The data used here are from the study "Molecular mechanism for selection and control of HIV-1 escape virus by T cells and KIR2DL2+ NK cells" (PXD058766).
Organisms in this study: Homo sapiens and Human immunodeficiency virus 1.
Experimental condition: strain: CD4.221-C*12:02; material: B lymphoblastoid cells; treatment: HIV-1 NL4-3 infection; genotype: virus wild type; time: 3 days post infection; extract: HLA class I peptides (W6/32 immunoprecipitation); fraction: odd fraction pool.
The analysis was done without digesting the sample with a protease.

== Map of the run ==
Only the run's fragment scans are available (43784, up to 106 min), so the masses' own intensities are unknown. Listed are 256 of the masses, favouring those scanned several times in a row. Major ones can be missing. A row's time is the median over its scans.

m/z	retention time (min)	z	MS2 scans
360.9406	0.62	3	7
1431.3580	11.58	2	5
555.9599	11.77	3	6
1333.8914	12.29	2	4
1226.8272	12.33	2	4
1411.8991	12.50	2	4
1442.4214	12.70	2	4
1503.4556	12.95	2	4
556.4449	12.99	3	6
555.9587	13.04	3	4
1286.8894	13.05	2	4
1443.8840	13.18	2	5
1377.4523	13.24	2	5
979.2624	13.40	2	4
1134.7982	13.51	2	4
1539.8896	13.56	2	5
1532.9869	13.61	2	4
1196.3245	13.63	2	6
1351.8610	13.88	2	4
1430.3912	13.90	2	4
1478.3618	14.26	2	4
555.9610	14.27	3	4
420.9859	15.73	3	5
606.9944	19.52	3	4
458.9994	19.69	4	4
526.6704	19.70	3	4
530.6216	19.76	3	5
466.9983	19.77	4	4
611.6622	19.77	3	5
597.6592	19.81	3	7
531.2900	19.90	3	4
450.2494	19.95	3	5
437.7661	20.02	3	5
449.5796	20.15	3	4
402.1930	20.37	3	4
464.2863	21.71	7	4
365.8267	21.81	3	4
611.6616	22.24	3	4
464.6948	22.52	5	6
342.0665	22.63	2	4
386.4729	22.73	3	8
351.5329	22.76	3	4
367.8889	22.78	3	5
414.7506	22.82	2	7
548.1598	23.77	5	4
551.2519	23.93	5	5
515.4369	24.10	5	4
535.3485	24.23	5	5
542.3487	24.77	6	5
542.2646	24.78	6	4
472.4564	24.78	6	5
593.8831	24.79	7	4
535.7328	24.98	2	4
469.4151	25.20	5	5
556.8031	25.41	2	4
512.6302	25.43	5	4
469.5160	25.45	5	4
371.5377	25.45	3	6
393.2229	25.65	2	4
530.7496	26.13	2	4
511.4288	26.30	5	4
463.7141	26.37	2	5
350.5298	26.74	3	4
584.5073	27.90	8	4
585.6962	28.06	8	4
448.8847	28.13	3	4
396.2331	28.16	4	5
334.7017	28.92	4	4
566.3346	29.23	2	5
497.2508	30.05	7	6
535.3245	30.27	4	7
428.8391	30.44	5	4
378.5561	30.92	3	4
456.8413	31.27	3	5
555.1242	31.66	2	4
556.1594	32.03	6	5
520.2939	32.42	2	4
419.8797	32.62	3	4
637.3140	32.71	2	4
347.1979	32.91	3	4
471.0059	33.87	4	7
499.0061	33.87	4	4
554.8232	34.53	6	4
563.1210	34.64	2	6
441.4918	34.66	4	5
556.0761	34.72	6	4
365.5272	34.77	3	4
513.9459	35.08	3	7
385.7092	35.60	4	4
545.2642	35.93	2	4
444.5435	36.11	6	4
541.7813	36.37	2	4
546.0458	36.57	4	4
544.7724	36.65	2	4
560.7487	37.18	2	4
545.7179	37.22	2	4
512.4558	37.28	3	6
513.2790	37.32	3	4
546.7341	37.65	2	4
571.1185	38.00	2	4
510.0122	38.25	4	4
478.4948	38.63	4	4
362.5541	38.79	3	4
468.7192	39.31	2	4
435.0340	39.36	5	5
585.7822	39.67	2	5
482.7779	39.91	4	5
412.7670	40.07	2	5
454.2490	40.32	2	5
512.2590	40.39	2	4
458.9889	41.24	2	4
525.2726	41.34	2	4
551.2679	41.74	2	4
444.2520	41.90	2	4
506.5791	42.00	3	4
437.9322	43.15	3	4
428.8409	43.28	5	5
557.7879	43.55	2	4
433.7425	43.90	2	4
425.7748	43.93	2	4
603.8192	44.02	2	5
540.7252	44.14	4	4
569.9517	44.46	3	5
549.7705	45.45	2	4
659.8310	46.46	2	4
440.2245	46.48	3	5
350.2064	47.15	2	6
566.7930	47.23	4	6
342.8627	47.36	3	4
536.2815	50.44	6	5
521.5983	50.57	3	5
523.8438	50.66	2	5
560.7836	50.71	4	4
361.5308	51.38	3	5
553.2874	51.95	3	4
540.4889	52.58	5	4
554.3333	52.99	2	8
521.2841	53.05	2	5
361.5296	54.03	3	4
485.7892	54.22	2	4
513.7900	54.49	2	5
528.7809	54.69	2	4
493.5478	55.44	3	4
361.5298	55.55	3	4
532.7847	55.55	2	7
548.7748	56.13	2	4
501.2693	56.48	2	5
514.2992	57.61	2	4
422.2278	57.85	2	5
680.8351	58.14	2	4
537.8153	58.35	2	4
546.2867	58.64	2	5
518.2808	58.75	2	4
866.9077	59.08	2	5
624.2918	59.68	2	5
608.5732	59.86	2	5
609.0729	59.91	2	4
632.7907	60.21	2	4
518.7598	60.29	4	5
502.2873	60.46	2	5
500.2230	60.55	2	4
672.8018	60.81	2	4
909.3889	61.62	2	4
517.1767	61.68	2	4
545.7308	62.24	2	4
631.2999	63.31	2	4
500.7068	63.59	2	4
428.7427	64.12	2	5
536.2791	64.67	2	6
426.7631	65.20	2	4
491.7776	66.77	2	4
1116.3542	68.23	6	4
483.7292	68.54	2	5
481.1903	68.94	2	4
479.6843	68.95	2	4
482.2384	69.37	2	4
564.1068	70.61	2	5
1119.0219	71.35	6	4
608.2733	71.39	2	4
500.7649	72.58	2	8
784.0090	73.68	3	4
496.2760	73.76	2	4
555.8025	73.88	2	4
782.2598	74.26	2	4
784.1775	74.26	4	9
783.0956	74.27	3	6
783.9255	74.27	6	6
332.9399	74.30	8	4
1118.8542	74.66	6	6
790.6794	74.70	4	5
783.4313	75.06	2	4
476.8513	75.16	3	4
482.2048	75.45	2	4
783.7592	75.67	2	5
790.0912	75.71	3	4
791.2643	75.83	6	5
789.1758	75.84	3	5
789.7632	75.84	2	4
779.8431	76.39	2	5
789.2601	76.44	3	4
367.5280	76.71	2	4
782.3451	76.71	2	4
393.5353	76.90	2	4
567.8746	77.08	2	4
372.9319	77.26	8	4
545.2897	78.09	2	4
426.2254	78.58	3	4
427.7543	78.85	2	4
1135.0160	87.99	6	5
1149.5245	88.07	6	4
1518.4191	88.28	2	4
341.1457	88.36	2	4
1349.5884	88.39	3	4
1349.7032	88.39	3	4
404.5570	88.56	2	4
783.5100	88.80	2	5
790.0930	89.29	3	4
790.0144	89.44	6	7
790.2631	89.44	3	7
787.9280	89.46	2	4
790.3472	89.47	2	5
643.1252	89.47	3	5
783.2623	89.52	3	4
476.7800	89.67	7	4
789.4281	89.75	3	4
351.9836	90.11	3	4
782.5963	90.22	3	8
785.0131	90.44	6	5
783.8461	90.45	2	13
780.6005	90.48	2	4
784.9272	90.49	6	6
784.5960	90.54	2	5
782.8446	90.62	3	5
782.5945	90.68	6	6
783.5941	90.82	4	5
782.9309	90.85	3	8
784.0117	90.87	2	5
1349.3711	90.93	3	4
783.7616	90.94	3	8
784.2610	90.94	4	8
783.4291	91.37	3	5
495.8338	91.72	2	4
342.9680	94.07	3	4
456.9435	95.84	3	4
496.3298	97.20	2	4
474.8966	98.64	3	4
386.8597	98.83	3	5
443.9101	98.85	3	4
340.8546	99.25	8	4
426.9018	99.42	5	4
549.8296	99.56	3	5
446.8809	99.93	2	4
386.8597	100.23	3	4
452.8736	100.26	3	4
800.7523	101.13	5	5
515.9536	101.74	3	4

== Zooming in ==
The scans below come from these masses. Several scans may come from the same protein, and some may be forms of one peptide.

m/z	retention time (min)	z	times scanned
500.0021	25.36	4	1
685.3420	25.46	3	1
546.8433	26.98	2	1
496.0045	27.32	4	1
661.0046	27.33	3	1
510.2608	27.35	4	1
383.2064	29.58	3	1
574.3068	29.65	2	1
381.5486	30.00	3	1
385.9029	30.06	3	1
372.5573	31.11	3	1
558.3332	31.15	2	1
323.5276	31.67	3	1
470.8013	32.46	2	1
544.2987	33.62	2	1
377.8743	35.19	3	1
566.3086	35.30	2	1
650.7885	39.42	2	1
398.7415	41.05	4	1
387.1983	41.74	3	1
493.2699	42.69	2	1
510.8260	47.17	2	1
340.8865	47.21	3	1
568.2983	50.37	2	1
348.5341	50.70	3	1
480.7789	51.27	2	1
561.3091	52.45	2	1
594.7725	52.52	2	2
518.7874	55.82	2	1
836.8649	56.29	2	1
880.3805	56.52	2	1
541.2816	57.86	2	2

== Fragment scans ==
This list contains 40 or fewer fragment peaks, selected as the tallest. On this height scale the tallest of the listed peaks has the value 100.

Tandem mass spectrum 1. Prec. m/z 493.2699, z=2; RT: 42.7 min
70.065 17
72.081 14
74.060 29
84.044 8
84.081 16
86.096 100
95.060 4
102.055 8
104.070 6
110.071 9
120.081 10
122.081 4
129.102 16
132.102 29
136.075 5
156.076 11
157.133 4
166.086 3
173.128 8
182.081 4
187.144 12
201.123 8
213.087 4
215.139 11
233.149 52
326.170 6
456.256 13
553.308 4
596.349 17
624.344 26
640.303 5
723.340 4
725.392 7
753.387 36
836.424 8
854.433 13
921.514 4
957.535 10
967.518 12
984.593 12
Interpreted peaks: {"70.065": "P immonium", "74.060": "T immonium", "84.044": "E-H2O immonium", "86.096": "L/I immonium", "102.055": "E immonium", "132.102": "y1", "157.133": "a2", "213.087": "internal-DP", "215.139": "y2-H2O", "233.149": "y2", "456.256": "b4", "553.308": "b5", "596.349": "a6", "624.344": "b6", "725.392": "a7", "753.387": "b7", "836.424": "b8-H2O", "854.433": "b8"}
Sequences that fit:
  IARDPAETL, probable, 95%
Source protein: Deaminated glutathione amidase (NIT1, Q86X76)

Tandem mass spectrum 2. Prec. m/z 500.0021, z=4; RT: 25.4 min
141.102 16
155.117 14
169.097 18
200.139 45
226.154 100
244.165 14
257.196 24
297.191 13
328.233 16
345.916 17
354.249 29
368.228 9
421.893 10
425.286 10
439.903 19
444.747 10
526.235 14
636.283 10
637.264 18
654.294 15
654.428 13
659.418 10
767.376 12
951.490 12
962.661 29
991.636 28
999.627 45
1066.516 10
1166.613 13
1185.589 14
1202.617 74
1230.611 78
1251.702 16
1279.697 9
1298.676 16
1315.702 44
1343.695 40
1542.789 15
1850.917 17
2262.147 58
Interpreted peaks: {"169.097": "b2-NH3", "526.235": "y5", "637.264": "y6-NH3", "654.294": "y6", "767.376": "y7", "951.490": "b8-H2O", "1066.516": "b9-NH3", "1166.613": "b10-CH4SO", "1202.617": "a10", "1230.611": "b10", "1279.697": "b11-CH4SO", "1315.702": "a11", "1343.695": "b11", "1542.789": "b13", "1850.917": "b16"}
Sequences that fit:
  GKQRM[+15.9949]SKHNFLQAHNGQ, probable, 90%
Source protein: Tyrosine-protein phosphatase non-receptor type 23 (PTPN23, Q9H3S7)

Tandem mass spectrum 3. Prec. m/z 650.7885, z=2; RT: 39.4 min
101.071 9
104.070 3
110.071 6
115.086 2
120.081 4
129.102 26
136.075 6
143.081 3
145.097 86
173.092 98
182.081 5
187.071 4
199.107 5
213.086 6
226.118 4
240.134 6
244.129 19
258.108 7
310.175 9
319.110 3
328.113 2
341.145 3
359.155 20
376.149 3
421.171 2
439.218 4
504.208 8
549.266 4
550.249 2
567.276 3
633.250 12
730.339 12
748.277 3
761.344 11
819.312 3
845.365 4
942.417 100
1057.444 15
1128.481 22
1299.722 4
Interpreted peaks: {"101.071": "Q immonium", "115.086": "internal-AA-CO", "136.075": "Y immonium", "143.081": "internal-AA", "145.097": "a2", "173.092": "b2", "182.081": "y1", "187.071": "internal-AD", "213.086": "internal-DP", "226.118": "b3-H2O", "244.129": "b3", "258.108": "internal-QE", "310.175": "y2", "328.113": "internal-DPD", "341.145": "b4-H2O", "359.155": "b4", "376.149": "internal-PDY", "421.171": "internal-YQE", "439.218": "y3", "504.208": "internal-PDYQ", "549.266": "y4-H2O", "550.249": "y4-NH3", "567.276": "y4", "633.250": "internal-PDYQE", "730.339": "y5", "761.344": "internal-PDYQEK", "845.365": "y6", "942.417": "y7", "1057.444": "y8", "1128.481": "y9"}
Sequences that fit:
  TAADPDYQEKY, secure, 99%
Source protein: Polyadenylate-binding protein-interacting protein 1 (PAIP1, Q9H074)

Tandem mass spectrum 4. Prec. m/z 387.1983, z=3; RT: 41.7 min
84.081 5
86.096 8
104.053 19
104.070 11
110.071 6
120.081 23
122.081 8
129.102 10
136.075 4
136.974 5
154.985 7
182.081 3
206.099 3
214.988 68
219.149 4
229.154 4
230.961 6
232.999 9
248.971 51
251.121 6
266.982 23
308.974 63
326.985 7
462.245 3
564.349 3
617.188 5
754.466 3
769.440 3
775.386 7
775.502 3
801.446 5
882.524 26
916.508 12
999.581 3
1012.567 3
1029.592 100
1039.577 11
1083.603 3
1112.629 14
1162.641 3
Interpreted peaks: -
Sequences that fit: no peptide assigned

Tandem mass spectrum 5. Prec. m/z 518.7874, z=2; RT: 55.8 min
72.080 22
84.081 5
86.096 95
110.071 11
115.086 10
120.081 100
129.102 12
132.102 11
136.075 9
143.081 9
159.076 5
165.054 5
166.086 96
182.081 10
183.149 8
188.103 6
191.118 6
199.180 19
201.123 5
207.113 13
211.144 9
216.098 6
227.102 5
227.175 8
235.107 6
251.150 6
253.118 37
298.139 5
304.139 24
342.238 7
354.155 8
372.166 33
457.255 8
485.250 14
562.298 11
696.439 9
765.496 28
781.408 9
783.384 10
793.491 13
Interpreted peaks: -
Sequences that fit: unassigned

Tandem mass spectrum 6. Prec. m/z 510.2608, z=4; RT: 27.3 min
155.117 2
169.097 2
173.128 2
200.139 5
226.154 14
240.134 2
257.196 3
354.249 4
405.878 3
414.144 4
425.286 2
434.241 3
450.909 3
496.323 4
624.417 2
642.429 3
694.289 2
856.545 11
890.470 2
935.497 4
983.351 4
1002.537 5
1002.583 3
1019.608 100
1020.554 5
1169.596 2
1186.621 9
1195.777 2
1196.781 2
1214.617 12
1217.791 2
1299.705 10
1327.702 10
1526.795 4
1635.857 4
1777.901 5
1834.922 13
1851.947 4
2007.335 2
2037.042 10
Interpreted peaks: {"169.097": "b2-NH3", "694.289": "y7-NH3", "935.497": "b8-H2O", "1186.621": "a10", "1214.617": "b10", "1299.705": "a11", "1327.702": "b11", "1526.795": "b13", "1777.901": "b15", "1834.922": "b16"}
Sequences that fit:
  GKQRMSKHNFLQAHNGQG, probable, 90%
Source protein: Tyrosine-protein phosphatase non-receptor type 23 (PTPN23, Q9H3S7)

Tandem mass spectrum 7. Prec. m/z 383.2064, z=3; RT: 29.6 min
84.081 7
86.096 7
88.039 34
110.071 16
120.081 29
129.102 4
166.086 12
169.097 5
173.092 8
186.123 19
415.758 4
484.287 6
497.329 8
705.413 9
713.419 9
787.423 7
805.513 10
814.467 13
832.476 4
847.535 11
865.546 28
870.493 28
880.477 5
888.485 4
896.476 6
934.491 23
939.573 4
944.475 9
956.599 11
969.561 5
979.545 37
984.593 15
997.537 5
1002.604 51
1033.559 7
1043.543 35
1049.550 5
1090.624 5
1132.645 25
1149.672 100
Interpreted peaks: {"84.081": "K-NH3 immonium", "86.096": "L/I immonium", "110.071": "H immonium", "120.081": "F immonium", "166.086": "y1", "186.123": "a2", "870.493": "y7-CH4SO", "934.491": "y7", "969.561": "y8-CH4SO", "1033.559": "y8"}
Sequences that fit:
  NVHRIKSM[+15.9949]F, probable, 90%
Source protein: Neurabin-2 (PPP1R9B, Q96SB3)

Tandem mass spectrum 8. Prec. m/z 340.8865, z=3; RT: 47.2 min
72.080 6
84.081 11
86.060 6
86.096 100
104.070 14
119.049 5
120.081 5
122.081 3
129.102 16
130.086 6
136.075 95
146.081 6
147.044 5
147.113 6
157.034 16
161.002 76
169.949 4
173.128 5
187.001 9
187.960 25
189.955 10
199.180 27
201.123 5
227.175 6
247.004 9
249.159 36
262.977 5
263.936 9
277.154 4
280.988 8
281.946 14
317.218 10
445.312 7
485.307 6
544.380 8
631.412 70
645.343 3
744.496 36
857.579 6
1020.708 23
Interpreted peaks: {"72.080": "V immonium", "84.081": "K-NH3 immonium", "86.096": "L/I immonium", "129.102": "y1-H2O", "130.086": "y1-NH3", "136.075": "Y immonium", "147.113": "y1", "173.128": "internal-IS-CO", "199.180": "internal-II-CO", "201.123": "internal-IS", "227.175": "internal-II", "249.159": "a2", "277.154": "b2", "317.218": "y3", "445.312": "y4", "544.380": "y5", "631.412": "y6", "744.496": "y7", "857.579": "y8"}
Sequences that fit:
  YIISVKGIK, secure, 99%
Source protein: Large ribosomal subunit protein uL14 (RPL23, P62829)

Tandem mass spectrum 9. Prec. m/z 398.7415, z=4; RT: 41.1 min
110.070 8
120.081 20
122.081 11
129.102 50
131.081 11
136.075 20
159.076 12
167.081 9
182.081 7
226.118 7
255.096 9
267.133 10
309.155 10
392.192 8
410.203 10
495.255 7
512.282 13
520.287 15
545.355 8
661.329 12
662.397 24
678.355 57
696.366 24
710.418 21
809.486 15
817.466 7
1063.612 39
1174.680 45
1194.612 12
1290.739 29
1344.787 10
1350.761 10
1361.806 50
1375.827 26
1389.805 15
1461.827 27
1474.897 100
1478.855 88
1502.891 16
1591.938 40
Interpreted peaks: {"120.081": "F immonium", "545.355": "b4", "662.397": "y6", "1290.739": "b10", "1350.761": "y11", "1461.827": "y12-NH3", "1474.897": "a12", "1478.855": "y12", "1502.891": "b12", "1591.938": "parent"}
Sequences that fit:
  IKRFEQKGFRLVA, secure, 99%
Source protein: Nucleoside diphosphate kinase B (NME2, P22392) (or a close relative)

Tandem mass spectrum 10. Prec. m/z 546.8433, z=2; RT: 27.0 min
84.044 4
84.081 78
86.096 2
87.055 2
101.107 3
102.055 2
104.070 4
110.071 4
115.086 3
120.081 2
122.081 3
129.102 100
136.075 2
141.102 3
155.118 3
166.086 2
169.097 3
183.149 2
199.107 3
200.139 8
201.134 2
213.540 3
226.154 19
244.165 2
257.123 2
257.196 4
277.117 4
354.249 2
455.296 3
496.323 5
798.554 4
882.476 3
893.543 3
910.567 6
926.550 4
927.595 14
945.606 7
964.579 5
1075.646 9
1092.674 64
Interpreted peaks: {"84.044": "E-H2O immonium", "84.081": "K-NH3 immonium", "86.096": "L/I immonium", "101.107": "a1", "102.055": "E immonium", "120.081": "F immonium", "166.086": "y1", "200.139": "b2", "277.117": "y2-H2O", "455.296": "b8-H2O++", "798.554": "b7", "893.543": "y7", "910.567": "b8-NH3", "927.595": "b8", "964.579": "y8", "1092.674": "parent"}
Sequences that fit:
  KAKKKTLEF, probable, 90%
Source protein: Intersectin-1 (ITSN1, Q15811)

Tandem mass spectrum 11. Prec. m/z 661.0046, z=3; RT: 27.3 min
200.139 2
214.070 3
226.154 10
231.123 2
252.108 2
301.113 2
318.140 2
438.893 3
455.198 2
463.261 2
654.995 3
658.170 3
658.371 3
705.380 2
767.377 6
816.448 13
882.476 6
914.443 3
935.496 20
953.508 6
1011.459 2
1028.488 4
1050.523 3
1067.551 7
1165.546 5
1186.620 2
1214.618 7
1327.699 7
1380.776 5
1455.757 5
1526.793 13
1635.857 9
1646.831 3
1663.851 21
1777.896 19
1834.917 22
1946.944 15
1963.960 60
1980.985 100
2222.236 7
Against scan 2, this peptide measures about 15.99 Da lighter. The peaks in common include scan 2's y7. Shifted by that mass: that scan's b10 to 1214.618, b11 to 1327.699, b13 to 1526.793, b16 to 1834.917.
Interpreted peaks: {"252.108": "internal-HN", "301.113": "y3-NH3", "318.140": "y3", "455.198": "y4", "654.995": "parent-H2O+++", "767.377": "y7", "816.448": "b7", "914.443": "y8", "935.496": "b8-H2O", "953.508": "b8", "1011.459": "y9-NH3", "1028.488": "y9", "1050.523": "b9-NH3", "1067.551": "b9", "1165.546": "y10", "1186.620": "a10", "1214.618": "b10", "1327.699": "b11", "1455.757": "b12", "1526.793": "b13", "1635.857": "a14", "1646.831": "b14-NH3", "1663.851": "b14", "1777.896": "b15", "1834.917": "b16", "1980.985": "parent"}
Sequences that fit:
  GKQRMSKHNFLQAHNGQ, secure, 99%
Source protein: Tyrosine-protein phosphatase non-receptor type 23 (PTPN23, Q9H3S7)

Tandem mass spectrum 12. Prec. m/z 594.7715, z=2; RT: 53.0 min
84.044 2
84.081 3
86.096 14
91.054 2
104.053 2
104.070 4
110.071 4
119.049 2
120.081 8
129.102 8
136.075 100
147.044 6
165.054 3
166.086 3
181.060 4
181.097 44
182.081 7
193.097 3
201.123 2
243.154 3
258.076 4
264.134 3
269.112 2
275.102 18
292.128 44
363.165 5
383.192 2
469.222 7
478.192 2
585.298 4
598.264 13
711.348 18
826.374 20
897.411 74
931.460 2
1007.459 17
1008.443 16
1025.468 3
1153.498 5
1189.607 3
Interpreted peaks: {"84.044": "E-H2O immonium", "86.096": "L/I immonium", "104.053": "M immonium", "136.075": "Y immonium", "182.081": "y1", "264.134": "a2", "275.102": "b2-NH3", "292.128": "b2", "363.165": "b3", "469.222": "y3", "478.192": "b4", "598.264": "y4", "711.348": "y5", "826.374": "y6", "897.411": "y7", "1007.459": "b8", "1008.443": "y8-NH3", "1025.468": "y8"}
Sequences that fit:
  YQADIERMY, secure, 99%
Source protein: Fatty acid CoA ligase Acsl3 (ACSL3, O95573)

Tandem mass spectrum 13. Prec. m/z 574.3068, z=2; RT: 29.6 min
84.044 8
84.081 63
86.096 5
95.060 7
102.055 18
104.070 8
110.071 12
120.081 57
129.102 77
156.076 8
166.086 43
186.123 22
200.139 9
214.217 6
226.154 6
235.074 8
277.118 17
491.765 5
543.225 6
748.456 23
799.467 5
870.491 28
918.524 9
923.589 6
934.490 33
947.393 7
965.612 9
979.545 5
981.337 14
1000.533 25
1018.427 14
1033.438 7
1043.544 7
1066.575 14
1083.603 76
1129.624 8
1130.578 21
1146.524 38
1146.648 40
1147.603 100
Interpreted peaks: {"84.081": "K-NH3 immonium", "86.096": "L/I immonium", "110.071": "H immonium", "120.081": "F immonium", "166.086": "y1", "186.123": "a2", "491.765": "b8++", "748.456": "b6", "870.491": "y7-CH4SO", "918.524": "b8-CH4SO", "934.490": "y7", "1147.603": "parent"}
Sequences that fit:
  NVHRIKSM[+15.9949]F, probable, 90%
Source protein: Neurabin-2 (PPP1R9B, Q96SB3)

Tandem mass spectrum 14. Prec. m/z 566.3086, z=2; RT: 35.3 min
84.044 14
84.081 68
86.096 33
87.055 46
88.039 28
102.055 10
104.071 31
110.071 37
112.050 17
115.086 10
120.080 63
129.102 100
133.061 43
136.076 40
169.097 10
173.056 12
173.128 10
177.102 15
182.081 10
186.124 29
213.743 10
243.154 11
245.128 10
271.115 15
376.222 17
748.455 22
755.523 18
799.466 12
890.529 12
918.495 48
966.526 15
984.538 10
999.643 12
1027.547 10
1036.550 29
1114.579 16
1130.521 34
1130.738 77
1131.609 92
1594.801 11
Interpreted peaks: {"84.081": "K-NH3 immonium", "86.096": "L/I immonium", "87.055": "a1", "110.071": "H immonium", "120.080": "F immonium", "186.124": "a2", "748.455": "b6", "918.495": "y7", "966.526": "b8", "1131.609": "parent"}
Sequences that fit:
  NVHRIKSMF, probable, 90%
Source protein: Neurabin-2 (PPP1R9B, Q96SB3)

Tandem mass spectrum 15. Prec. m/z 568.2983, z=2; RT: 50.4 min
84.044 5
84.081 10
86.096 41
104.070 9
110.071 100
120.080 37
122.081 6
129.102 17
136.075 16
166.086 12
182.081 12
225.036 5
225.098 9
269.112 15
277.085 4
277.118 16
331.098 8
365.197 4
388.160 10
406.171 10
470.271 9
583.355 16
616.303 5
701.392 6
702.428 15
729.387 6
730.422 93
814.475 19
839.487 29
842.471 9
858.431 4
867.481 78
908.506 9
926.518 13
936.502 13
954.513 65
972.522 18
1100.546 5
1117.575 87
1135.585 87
Interpreted peaks: {"84.044": "E-H2O immonium", "86.096": "L/I immonium", "110.071": "H immonium", "120.080": "F immonium", "136.075": "Y immonium", "182.081": "y1", "225.098": "internal-HS", "269.112": "y2", "388.160": "y3-H2O", "406.171": "y3", "470.271": "b4", "583.355": "b5", "702.428": "a6", "730.422": "b6", "839.487": "a7", "867.481": "b7", "926.518": "a8", "936.502": "b8-H2O", "954.513": "b8", "1135.585": "parent"}
Sequences that fit:
  RAIELFHSY, secure, 99%
Source protein: Tyrosine-protein phosphatase non-receptor type 9 (PTPN9, P43378)

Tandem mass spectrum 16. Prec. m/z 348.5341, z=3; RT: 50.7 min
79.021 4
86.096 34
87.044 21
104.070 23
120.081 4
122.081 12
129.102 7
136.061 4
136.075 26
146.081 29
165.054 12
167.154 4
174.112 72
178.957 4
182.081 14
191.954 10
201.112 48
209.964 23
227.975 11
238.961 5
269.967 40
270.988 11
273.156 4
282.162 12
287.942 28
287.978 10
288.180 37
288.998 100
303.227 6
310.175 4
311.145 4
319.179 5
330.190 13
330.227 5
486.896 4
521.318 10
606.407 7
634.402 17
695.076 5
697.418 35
Interpreted peaks: {"86.096": "L/I immonium", "136.075": "Y immonium", "182.081": "y1", "521.318": "b5", "606.407": "a6", "634.402": "b6"}
Sequences that fit:
  KAHLALIDY, probable, 90%
Source protein: Vam6/Vps39-like protein (VPS39, Q96JC1)

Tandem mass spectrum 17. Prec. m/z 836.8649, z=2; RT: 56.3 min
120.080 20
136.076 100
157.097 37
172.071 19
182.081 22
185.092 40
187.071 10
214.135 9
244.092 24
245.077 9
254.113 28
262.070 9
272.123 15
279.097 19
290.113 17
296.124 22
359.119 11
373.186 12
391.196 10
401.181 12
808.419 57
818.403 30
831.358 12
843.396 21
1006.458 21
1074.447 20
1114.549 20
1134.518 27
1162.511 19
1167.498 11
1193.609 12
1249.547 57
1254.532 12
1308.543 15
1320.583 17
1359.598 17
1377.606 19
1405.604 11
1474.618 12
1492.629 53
Interpreted peaks: {"120.080": "F immonium", "136.076": "Y immonium", "157.097": "a2", "172.071": "internal-GN", "182.081": "y1", "185.092": "b2", "187.071": "internal-DA", "244.092": "internal-QD", "254.113": "b3-H2O", "272.123": "b3", "279.097": "y2-NH3", "296.124": "y2", "401.181": "b4-H2O", "843.396": "b8", "1006.458": "b9", "1134.518": "b10", "1167.498": "y10", "1249.547": "b11", "1254.532": "y11", "1320.583": "b12", "1359.598": "b13-H2O", "1377.606": "b13", "1474.618": "b14-NH3"}
Sequences that fit:
  SPSFSSLHYQDAGNY, secure, 99%
Source protein: CD166 antigen (ALCAM, Q13740)

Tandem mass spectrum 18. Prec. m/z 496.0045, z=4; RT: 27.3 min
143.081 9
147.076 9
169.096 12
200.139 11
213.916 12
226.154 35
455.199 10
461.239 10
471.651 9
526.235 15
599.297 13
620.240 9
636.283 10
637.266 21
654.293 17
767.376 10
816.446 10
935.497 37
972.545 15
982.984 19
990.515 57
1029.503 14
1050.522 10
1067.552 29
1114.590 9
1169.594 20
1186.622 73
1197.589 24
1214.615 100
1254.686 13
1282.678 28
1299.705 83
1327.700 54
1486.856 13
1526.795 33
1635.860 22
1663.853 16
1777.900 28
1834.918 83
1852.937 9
The same neutral mass as scan 11, at another charge and at about the same time. Shared peaks include that scan's b10, b11, b13, b14, b15, b16, y4 and y7.
Interpreted peaks: {"147.076": "y1", "169.096": "b2-NH3", "455.199": "y4", "526.235": "y5", "599.297": "y15+++", "637.266": "y6-NH3", "654.293": "y6", "767.376": "y7", "816.446": "b7", "935.497": "b8-H2O", "1050.522": "b9-NH3", "1067.552": "b9", "1186.622": "a10", "1197.589": "b10-NH3", "1214.615": "b10", "1299.705": "a11", "1327.700": "b11", "1526.795": "b13", "1635.860": "a14", "1663.853": "b14", "1777.900": "b15", "1834.918": "b16"}
Sequences that fit:
  GKQRMSKHNFLQAHNGQ, secure, 99%
Source protein: Tyrosine-protein phosphatase non-receptor type 23 (PTPN23, Q9H3S7)

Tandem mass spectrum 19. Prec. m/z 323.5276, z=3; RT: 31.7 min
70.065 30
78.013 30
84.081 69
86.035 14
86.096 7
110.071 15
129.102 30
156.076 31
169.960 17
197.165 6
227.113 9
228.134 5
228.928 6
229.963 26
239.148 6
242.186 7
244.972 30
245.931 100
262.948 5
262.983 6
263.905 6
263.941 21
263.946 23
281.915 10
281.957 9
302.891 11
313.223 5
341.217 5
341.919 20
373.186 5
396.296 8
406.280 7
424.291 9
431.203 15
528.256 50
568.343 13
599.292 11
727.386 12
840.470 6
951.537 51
Interpreted peaks: {"70.065": "P immonium", "84.081": "K-NH3 immonium", "86.096": "L/I immonium", "110.071": "H immonium", "156.076": "y1", "227.113": "y2", "242.186": "b2", "313.223": "internal-IKA", "373.186": "internal-APGF", "424.291": "b4-NH3", "431.203": "y4", "528.256": "y5", "599.292": "y6", "727.386": "y7", "840.470": "y8"}
Sequences that fit:
  KIKAPGFAH, secure, 99%
Source protein: NADH dehydrogenase [ubiquinone] iron-sulfur protein 2, mitochondrial (NDUFS2, O75306)

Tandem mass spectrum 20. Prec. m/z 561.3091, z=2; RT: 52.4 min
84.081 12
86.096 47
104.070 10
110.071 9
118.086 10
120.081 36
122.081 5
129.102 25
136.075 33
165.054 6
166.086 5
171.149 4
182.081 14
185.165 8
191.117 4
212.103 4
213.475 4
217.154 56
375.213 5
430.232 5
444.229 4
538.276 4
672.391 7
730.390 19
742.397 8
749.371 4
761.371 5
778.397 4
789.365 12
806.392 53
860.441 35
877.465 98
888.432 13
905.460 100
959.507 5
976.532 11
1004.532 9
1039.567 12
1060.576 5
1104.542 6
Interpreted peaks: {"118.086": "y1", "120.081": "F immonium", "136.075": "Y immonium", "191.117": "a2", "212.103": "internal-PN", "217.154": "y2", "375.213": "b3", "444.229": "b8-H2O++", "538.276": "b4", "749.371": "b6", "778.397": "a7", "789.365": "b7-NH3", "806.392": "b7", "877.465": "a8", "888.432": "b8-NH3", "905.460": "b8", "976.532": "a9", "1004.532": "b9"}
Sequences that fit:
  FARYPNGVVV, secure, 99%
Source protein: Vam6/Vps39-like protein (VPS39, Q96JC1)

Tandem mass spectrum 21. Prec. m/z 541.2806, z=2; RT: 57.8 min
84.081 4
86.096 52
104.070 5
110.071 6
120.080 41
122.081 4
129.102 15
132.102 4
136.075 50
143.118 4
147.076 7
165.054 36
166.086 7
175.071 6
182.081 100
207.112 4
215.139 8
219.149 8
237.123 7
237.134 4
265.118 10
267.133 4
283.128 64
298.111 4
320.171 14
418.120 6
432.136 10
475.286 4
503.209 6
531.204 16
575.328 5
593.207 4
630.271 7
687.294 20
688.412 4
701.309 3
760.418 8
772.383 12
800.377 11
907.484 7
Interpreted peaks: {"84.081": "K-NH3 immonium", "86.096": "L/I immonium", "120.080": "F immonium", "132.102": "y1", "147.076": "a2", "175.071": "b2", "475.286": "y5", "760.418": "y8", "907.484": "y9"}
Sequences that fit:
  SSFGDLGSAKL, probable, 90%
Source protein: Arf-GAP domain and FG repeat-containing protein 2 (AGFG2, O95081)

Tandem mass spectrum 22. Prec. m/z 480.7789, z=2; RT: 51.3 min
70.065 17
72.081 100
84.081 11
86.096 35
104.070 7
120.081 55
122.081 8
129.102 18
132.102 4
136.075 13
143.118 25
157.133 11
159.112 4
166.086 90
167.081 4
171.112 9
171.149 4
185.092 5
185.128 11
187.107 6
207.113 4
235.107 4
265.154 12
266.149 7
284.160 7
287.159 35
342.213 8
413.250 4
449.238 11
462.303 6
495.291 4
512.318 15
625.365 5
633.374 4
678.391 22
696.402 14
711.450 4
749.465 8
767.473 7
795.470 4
Interpreted peaks: {"70.065": "P immonium", "72.081": "V immonium", "84.081": "K-NH3 immonium", "120.081": "F immonium", "143.118": "a2", "159.112": "internal-SV-CO", "166.086": "y1", "167.081": "internal-PS-H2O", "171.112": "b2", "185.092": "internal-PS", "187.107": "internal-SV", "265.154": "y2", "266.149": "internal-VPS-H2O", "284.160": "internal-VPS", "342.213": "internal-VKN", "413.250": "b4", "449.238": "y4", "495.291": "b5-NH3", "512.318": "b5", "678.391": "b7-H2O", "696.402": "b7", "767.473": "a8", "795.470": "b8"}
Sequences that fit:
  AVKNVPSVF, secure, 99%
Source protein: Dynein axonemal heavy chain 17 (DNAH17, Q9UFH2)

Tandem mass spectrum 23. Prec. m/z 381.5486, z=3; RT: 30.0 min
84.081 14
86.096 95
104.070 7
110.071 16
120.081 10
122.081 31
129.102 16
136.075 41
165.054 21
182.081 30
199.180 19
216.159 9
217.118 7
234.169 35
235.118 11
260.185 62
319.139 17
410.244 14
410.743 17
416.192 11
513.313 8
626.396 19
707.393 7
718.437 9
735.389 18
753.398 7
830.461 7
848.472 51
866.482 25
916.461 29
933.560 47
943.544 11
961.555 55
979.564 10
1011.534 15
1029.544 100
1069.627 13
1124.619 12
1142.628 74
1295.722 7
Interpreted peaks: {"84.081": "K-NH3 immonium", "86.096": "L/I immonium", "110.071": "H immonium", "136.075": "Y immonium", "182.081": "y1", "199.180": "a2", "235.118": "internal-PH", "319.139": "y2", "416.192": "y3", "513.313": "internal-IRKD", "626.396": "b5", "916.461": "y7", "933.560": "a8", "943.544": "b8-H2O", "961.555": "b8", "1011.534": "y8-H2O", "1029.544": "y8", "1142.628": "parent"}
Sequences that fit:
  LIRKDTPHY, secure, 99%
Source protein: Protein scribble homolog (SCRIB, Q14160)

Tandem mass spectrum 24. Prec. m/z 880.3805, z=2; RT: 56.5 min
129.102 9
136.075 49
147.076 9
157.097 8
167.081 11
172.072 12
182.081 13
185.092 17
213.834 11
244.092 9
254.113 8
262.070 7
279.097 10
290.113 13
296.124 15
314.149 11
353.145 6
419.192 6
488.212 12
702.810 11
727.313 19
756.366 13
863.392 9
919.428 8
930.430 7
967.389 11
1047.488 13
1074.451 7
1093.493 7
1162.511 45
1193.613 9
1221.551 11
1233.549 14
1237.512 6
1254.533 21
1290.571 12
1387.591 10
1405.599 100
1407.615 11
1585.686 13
Relative to scan 17, this peptide measures about 87.03 Da heavier. Shared peaks include that scan's y1, y2 and y11. Moved by the same mass: scan 17's b8 to 930.430 (b9 here), b9 to 1093.493 (b10 here), b10 to 1221.551 (b11 here), b12 to 1407.615 (b13 here).
Interpreted peaks: {"136.075": "Y immonium", "147.076": "a2", "182.081": "y1", "244.092": "internal-DAG", "254.113": "b3-H2O", "279.097": "y2-NH3", "296.124": "y2", "353.145": "y3", "419.192": "internal-SPSF", "488.212": "b5-H2O", "930.430": "b9", "967.389": "y8", "1093.493": "b10", "1221.551": "b11", "1237.512": "y11-NH3", "1254.533": "y11", "1407.615": "b13", "1585.686": "y14"}
Sequences that fit:
  SSPSFSSLHYQDAGNY, secure, 99%
Source protein: CD166 antigen (ALCAM, Q13740)

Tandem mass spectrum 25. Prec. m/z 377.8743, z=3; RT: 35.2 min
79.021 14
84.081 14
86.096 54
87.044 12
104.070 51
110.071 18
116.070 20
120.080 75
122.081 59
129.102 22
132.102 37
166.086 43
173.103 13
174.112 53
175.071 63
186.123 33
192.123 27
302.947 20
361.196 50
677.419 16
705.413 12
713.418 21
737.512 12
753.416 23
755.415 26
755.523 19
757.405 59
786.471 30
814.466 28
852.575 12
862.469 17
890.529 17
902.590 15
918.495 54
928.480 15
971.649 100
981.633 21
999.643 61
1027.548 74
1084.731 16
Interpreted peaks: {"84.081": "K-NH3 immonium", "86.096": "L/I immonium", "110.071": "H immonium", "120.080": "F immonium", "166.086": "y1", "186.123": "a2", "918.495": "y7"}
Sequences that fit:
  NVHRIKSMF, probable, 90%
Source protein: Neurabin-2 (PPP1R9B, Q96SB3)

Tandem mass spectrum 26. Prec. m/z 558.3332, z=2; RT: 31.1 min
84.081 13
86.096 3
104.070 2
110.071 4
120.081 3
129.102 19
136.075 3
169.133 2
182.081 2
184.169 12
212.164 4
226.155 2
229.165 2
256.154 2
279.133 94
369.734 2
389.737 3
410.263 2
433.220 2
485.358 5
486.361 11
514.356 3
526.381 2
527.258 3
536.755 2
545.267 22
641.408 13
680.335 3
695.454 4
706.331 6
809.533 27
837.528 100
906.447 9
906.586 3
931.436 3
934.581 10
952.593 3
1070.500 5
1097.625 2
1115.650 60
Interpreted peaks: {"84.081": "K-NH3 immonium", "86.096": "L/I immonium", "136.075": "Y immonium", "182.081": "y1", "279.133": "y2", "369.734": "b6++", "410.263": "b7-H2O++", "526.381": "b4", "641.408": "b5", "809.533": "a7", "837.528": "b7", "906.586": "a8", "934.581": "b8", "1115.650": "parent"}
Sequences that fit:
  RIKKDPVPY, secure, 99%
Source protein: Ubiquitin-conjugating enzyme E2 J2 (UBE2J2, Q8N2K1)

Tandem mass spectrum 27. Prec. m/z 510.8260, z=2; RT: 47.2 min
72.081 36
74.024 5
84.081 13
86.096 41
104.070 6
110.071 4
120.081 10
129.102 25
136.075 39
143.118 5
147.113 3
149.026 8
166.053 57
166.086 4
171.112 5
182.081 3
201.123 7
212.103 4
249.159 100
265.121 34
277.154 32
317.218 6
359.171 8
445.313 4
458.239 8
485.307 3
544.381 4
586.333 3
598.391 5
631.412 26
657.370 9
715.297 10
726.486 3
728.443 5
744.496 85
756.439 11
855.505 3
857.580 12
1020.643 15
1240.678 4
The same neutral mass as scan 8, in a different charge state and at about the same time. Recurring here: that scan's b2, y1, y3, y4, y5, y6, y7 and y8.
Interpreted peaks: {"72.081": "V immonium", "84.081": "K-NH3 immonium", "86.096": "L/I immonium", "129.102": "y1-H2O", "136.075": "Y immonium", "143.118": "internal-GI-CO", "147.113": "y1", "171.112": "internal-GI", "201.123": "internal-IS", "249.159": "a2", "277.154": "b2", "317.218": "y3", "445.313": "y4", "544.381": "y5", "631.412": "y6", "726.486": "y7-H2O", "744.496": "y7", "857.580": "y8", "1020.643": "parent"}
Sequences that fit:
  YIISVKGIK, secure, 99%
Source protein: Large ribosomal subunit protein uL14 (RPL23, P62829)

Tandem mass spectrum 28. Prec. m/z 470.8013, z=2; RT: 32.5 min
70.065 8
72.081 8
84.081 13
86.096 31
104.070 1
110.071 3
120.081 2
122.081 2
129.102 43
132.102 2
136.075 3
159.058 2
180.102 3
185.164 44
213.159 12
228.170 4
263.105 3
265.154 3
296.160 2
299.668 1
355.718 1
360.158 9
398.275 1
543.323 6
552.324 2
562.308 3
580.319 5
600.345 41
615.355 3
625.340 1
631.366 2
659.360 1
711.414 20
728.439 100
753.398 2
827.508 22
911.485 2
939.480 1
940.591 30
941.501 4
Interpreted peaks: {"70.065": "P immonium", "72.081": "V immonium", "84.081": "K-NH3 immonium", "86.096": "L/I immonium", "132.102": "y1", "185.164": "a2", "213.159": "b2", "228.170": "internal-VK", "355.718": "y7-H2O++", "398.275": "b4", "543.323": "y5", "600.345": "y6", "711.414": "y7-NH3", "728.439": "y7", "827.508": "y8", "940.591": "parent"}
Sequences that fit:
  IVKGPRGTL, secure, 99%
Source protein: Large ribosomal subunit protein uL6 (RPL9, P32969)

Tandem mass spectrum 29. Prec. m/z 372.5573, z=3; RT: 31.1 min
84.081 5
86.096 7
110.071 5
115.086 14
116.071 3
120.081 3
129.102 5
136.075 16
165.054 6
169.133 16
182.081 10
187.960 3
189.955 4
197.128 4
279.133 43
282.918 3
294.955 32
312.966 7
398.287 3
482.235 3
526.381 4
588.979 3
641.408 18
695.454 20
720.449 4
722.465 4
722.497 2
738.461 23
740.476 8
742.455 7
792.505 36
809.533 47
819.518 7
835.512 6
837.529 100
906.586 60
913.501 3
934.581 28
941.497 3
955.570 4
The same neutral mass as scan 26, in a different charge state and at about the same time. The peaks in common include that scan's b4, b5, b7, b8, y1 and y2.
Interpreted peaks: {"84.081": "K-NH3 immonium", "86.096": "L/I immonium", "136.075": "Y immonium", "169.133": "internal-PV-CO", "182.081": "y1", "197.128": "internal-PV", "279.133": "y2", "398.287": "b3", "526.381": "b4", "641.408": "b5", "720.449": "b6-H2O", "738.461": "b6", "809.533": "a7", "819.518": "b7-H2O", "837.529": "b7", "906.586": "a8", "934.581": "b8"}
Sequences that fit:
  RIKKDPVPY, secure, 99%
Source protein: Ubiquitin-conjugating enzyme E2 J2 (UBE2J2, Q8N2K1)

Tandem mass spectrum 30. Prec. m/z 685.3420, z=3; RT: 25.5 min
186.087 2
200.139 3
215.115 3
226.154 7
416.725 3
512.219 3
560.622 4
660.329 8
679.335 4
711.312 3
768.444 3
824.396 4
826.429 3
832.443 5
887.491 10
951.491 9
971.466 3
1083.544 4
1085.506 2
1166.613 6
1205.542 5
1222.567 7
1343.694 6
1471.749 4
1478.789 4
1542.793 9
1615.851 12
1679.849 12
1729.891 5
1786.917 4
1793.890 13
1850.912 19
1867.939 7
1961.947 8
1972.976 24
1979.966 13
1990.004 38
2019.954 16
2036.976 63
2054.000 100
Compared with scan 6, the neutral mass is about 15.99 Da heavier. Moved by the same mass: that scan's b11 to 1343.694, b13 to 1542.793, b15 to 1793.890, b16 to 1850.912.
Interpreted peaks: {"186.087": "y2-H2O", "416.725": "b7++", "512.219": "y5", "679.335": "parent-H2O+++", "711.312": "y7", "768.444": "b7-CH4SO", "824.396": "y8", "832.443": "b7", "951.491": "b8-H2O", "971.466": "y9", "1083.544": "b9", "1085.506": "y10", "1166.613": "b10-CH4SO", "1205.542": "y11-NH3", "1222.567": "y11", "1343.694": "b11", "1471.749": "b12", "1478.789": "b13-CH4SO", "1542.793": "b13", "1615.851": "b14-CH4SO", "1679.849": "b14", "1729.891": "b15-CH4SO", "1786.917": "b16-CH4SO", "1793.890": "b15", "1850.912": "b16", "1961.947": "b17-NH3", "1979.966": "y17-NH3", "2054.000": "parent"}
Sequences that fit:
  GKQRM[+15.9949]SKHNFLQAHNGQG, secure, 99%
Source protein: Tyrosine-protein phosphatase non-receptor type 23 (PTPN23, Q9H3S7)

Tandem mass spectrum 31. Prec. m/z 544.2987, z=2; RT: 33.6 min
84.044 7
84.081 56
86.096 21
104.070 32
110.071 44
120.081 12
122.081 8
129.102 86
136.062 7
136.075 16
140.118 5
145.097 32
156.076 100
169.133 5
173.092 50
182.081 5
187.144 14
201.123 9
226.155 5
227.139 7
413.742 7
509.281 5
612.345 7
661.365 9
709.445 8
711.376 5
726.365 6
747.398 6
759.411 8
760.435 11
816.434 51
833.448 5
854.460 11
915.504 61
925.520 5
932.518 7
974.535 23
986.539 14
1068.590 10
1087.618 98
Interpreted peaks: {"84.044": "Q-NH3 immonium", "84.081": "K-NH3 immonium", "110.071": "H immonium", "120.081": "F immonium", "145.097": "a2", "156.076": "y1", "173.092": "b2", "201.123": "internal-TV", "612.345": "y5", "759.411": "y6", "816.434": "y7", "833.448": "b8", "915.504": "y8", "932.518": "b9", "986.539": "y9"}
Sequences that fit:
  TAVGFKQTVH, secure, 99%
Source protein: 26S proteasome non-ATPase regulatory subunit 3 (PSMD3, O43242)

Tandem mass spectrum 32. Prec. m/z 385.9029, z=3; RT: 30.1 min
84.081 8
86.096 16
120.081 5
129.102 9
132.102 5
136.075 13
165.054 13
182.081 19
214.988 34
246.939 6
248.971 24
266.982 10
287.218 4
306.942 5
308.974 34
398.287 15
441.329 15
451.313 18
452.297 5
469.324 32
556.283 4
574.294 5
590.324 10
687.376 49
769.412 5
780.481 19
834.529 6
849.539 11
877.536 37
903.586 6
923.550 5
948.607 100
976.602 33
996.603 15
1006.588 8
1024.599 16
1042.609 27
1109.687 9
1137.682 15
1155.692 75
Interpreted peaks: {"84.081": "K-NH3 immonium", "86.096": "L/I immonium", "132.102": "y1", "398.287": "b3", "441.329": "a4", "451.313": "b4-H2O", "452.297": "b4-NH3", "469.324": "b4", "556.283": "internal-PSRNT", "590.324": "y5", "687.376": "y6", "923.550": "b8", "996.603": "a9", "1006.588": "b9-H2O", "1024.599": "b9", "1155.692": "parent"}
Sequences that fit:
  RIKAPSRNTI, secure, 99%
Source protein: Mitogen-activated protein kinase kinase kinase 1 (MAP3K1, Q13233)

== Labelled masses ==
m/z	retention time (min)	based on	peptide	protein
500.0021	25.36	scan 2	GKQRM[+15.9949]SKHNFLQAHNGQ	PTPN23
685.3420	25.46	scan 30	GKQRM[+15.9949]SKHNFLQAHNGQG	PTPN23
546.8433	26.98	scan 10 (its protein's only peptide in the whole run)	KAKKKTLEF	ITSN1 (rests on one peptide)
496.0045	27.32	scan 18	GKQRMSKHNFLQAHNGQ	PTPN23
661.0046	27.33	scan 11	GKQRMSKHNFLQAHNGQ	PTPN23
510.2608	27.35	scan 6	GKQRMSKHNFLQAHNGQG	PTPN23
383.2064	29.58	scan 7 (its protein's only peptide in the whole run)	NVHRIKSM[+15.9949]F	PPP1R9B (rests on one peptide)
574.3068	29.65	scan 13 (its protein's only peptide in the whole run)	NVHRIKSM[+15.9949]F	PPP1R9B (rests on one peptide)
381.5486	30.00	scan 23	LIRKDTPHY	SCRIB
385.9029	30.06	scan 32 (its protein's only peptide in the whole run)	RIKAPSRNTI	MAP3K1 (rests on one peptide)
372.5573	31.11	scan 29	RIKKDPVPY	UBE2J2
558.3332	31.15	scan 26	RIKKDPVPY	UBE2J2
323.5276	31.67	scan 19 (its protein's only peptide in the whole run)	KIKAPGFAH	NDUFS2 (rests on one peptide)
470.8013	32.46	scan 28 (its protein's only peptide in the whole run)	IVKGPRGTL	RPL9 (rests on one peptide)
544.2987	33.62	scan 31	TAVGFKQTVH	PSMD3
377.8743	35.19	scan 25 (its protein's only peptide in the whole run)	NVHRIKSMF	PPP1R9B (rests on one peptide)
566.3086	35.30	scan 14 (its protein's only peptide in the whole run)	NVHRIKSMF	PPP1R9B (rests on one peptide)
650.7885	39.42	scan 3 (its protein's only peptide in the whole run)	TAADPDYQEKY	PAIP1 (rests on one peptide)
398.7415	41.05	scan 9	IKRFEQKGFRLVA	NME2 (or a close relative)
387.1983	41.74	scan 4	unknown	-
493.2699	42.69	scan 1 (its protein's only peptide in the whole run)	IARDPAETL	NIT1 (rests on one peptide)
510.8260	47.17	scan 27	YIISVKGIK	RPL23
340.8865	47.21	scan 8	YIISVKGIK	RPL23
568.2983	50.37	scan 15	RAIELFHSY	PTPN9
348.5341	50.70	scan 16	KAHLALIDY	VPS39
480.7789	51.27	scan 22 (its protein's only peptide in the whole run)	AVKNVPSVF	DNAH17 (rests on one peptide)
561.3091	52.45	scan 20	FARYPNGVVV	VPS39
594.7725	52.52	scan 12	YQADIERMY	ACSL3
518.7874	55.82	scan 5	unknown	-
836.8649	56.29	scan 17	SPSFSSLHYQDAGNY	ALCAM
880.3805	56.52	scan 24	SSPSFSSLHYQDAGNY	ALCAM
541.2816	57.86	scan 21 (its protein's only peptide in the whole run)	SSFGDLGSAKL	AGFG2 (rests on one peptide)

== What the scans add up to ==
- Scans 2, 6, 11, 18 and 30: 2 peptides of Tyrosine-protein phosphatase non-receptor type 23 (PTPN23, Q9H3S7). These scans cover residues 1596-1613 of its 1636 residues.
- Scans 16 and 20: 2 peptides of Vam6/Vps39-like protein (VPS39, Q96JC1). These scans cover residues 411-419 and 864-873 of its 886 residues.
- Scans 17 and 24: 2 peptides of CD166 antigen (ALCAM, Q13740). These scans cover residues 375-390 of its 583 residues.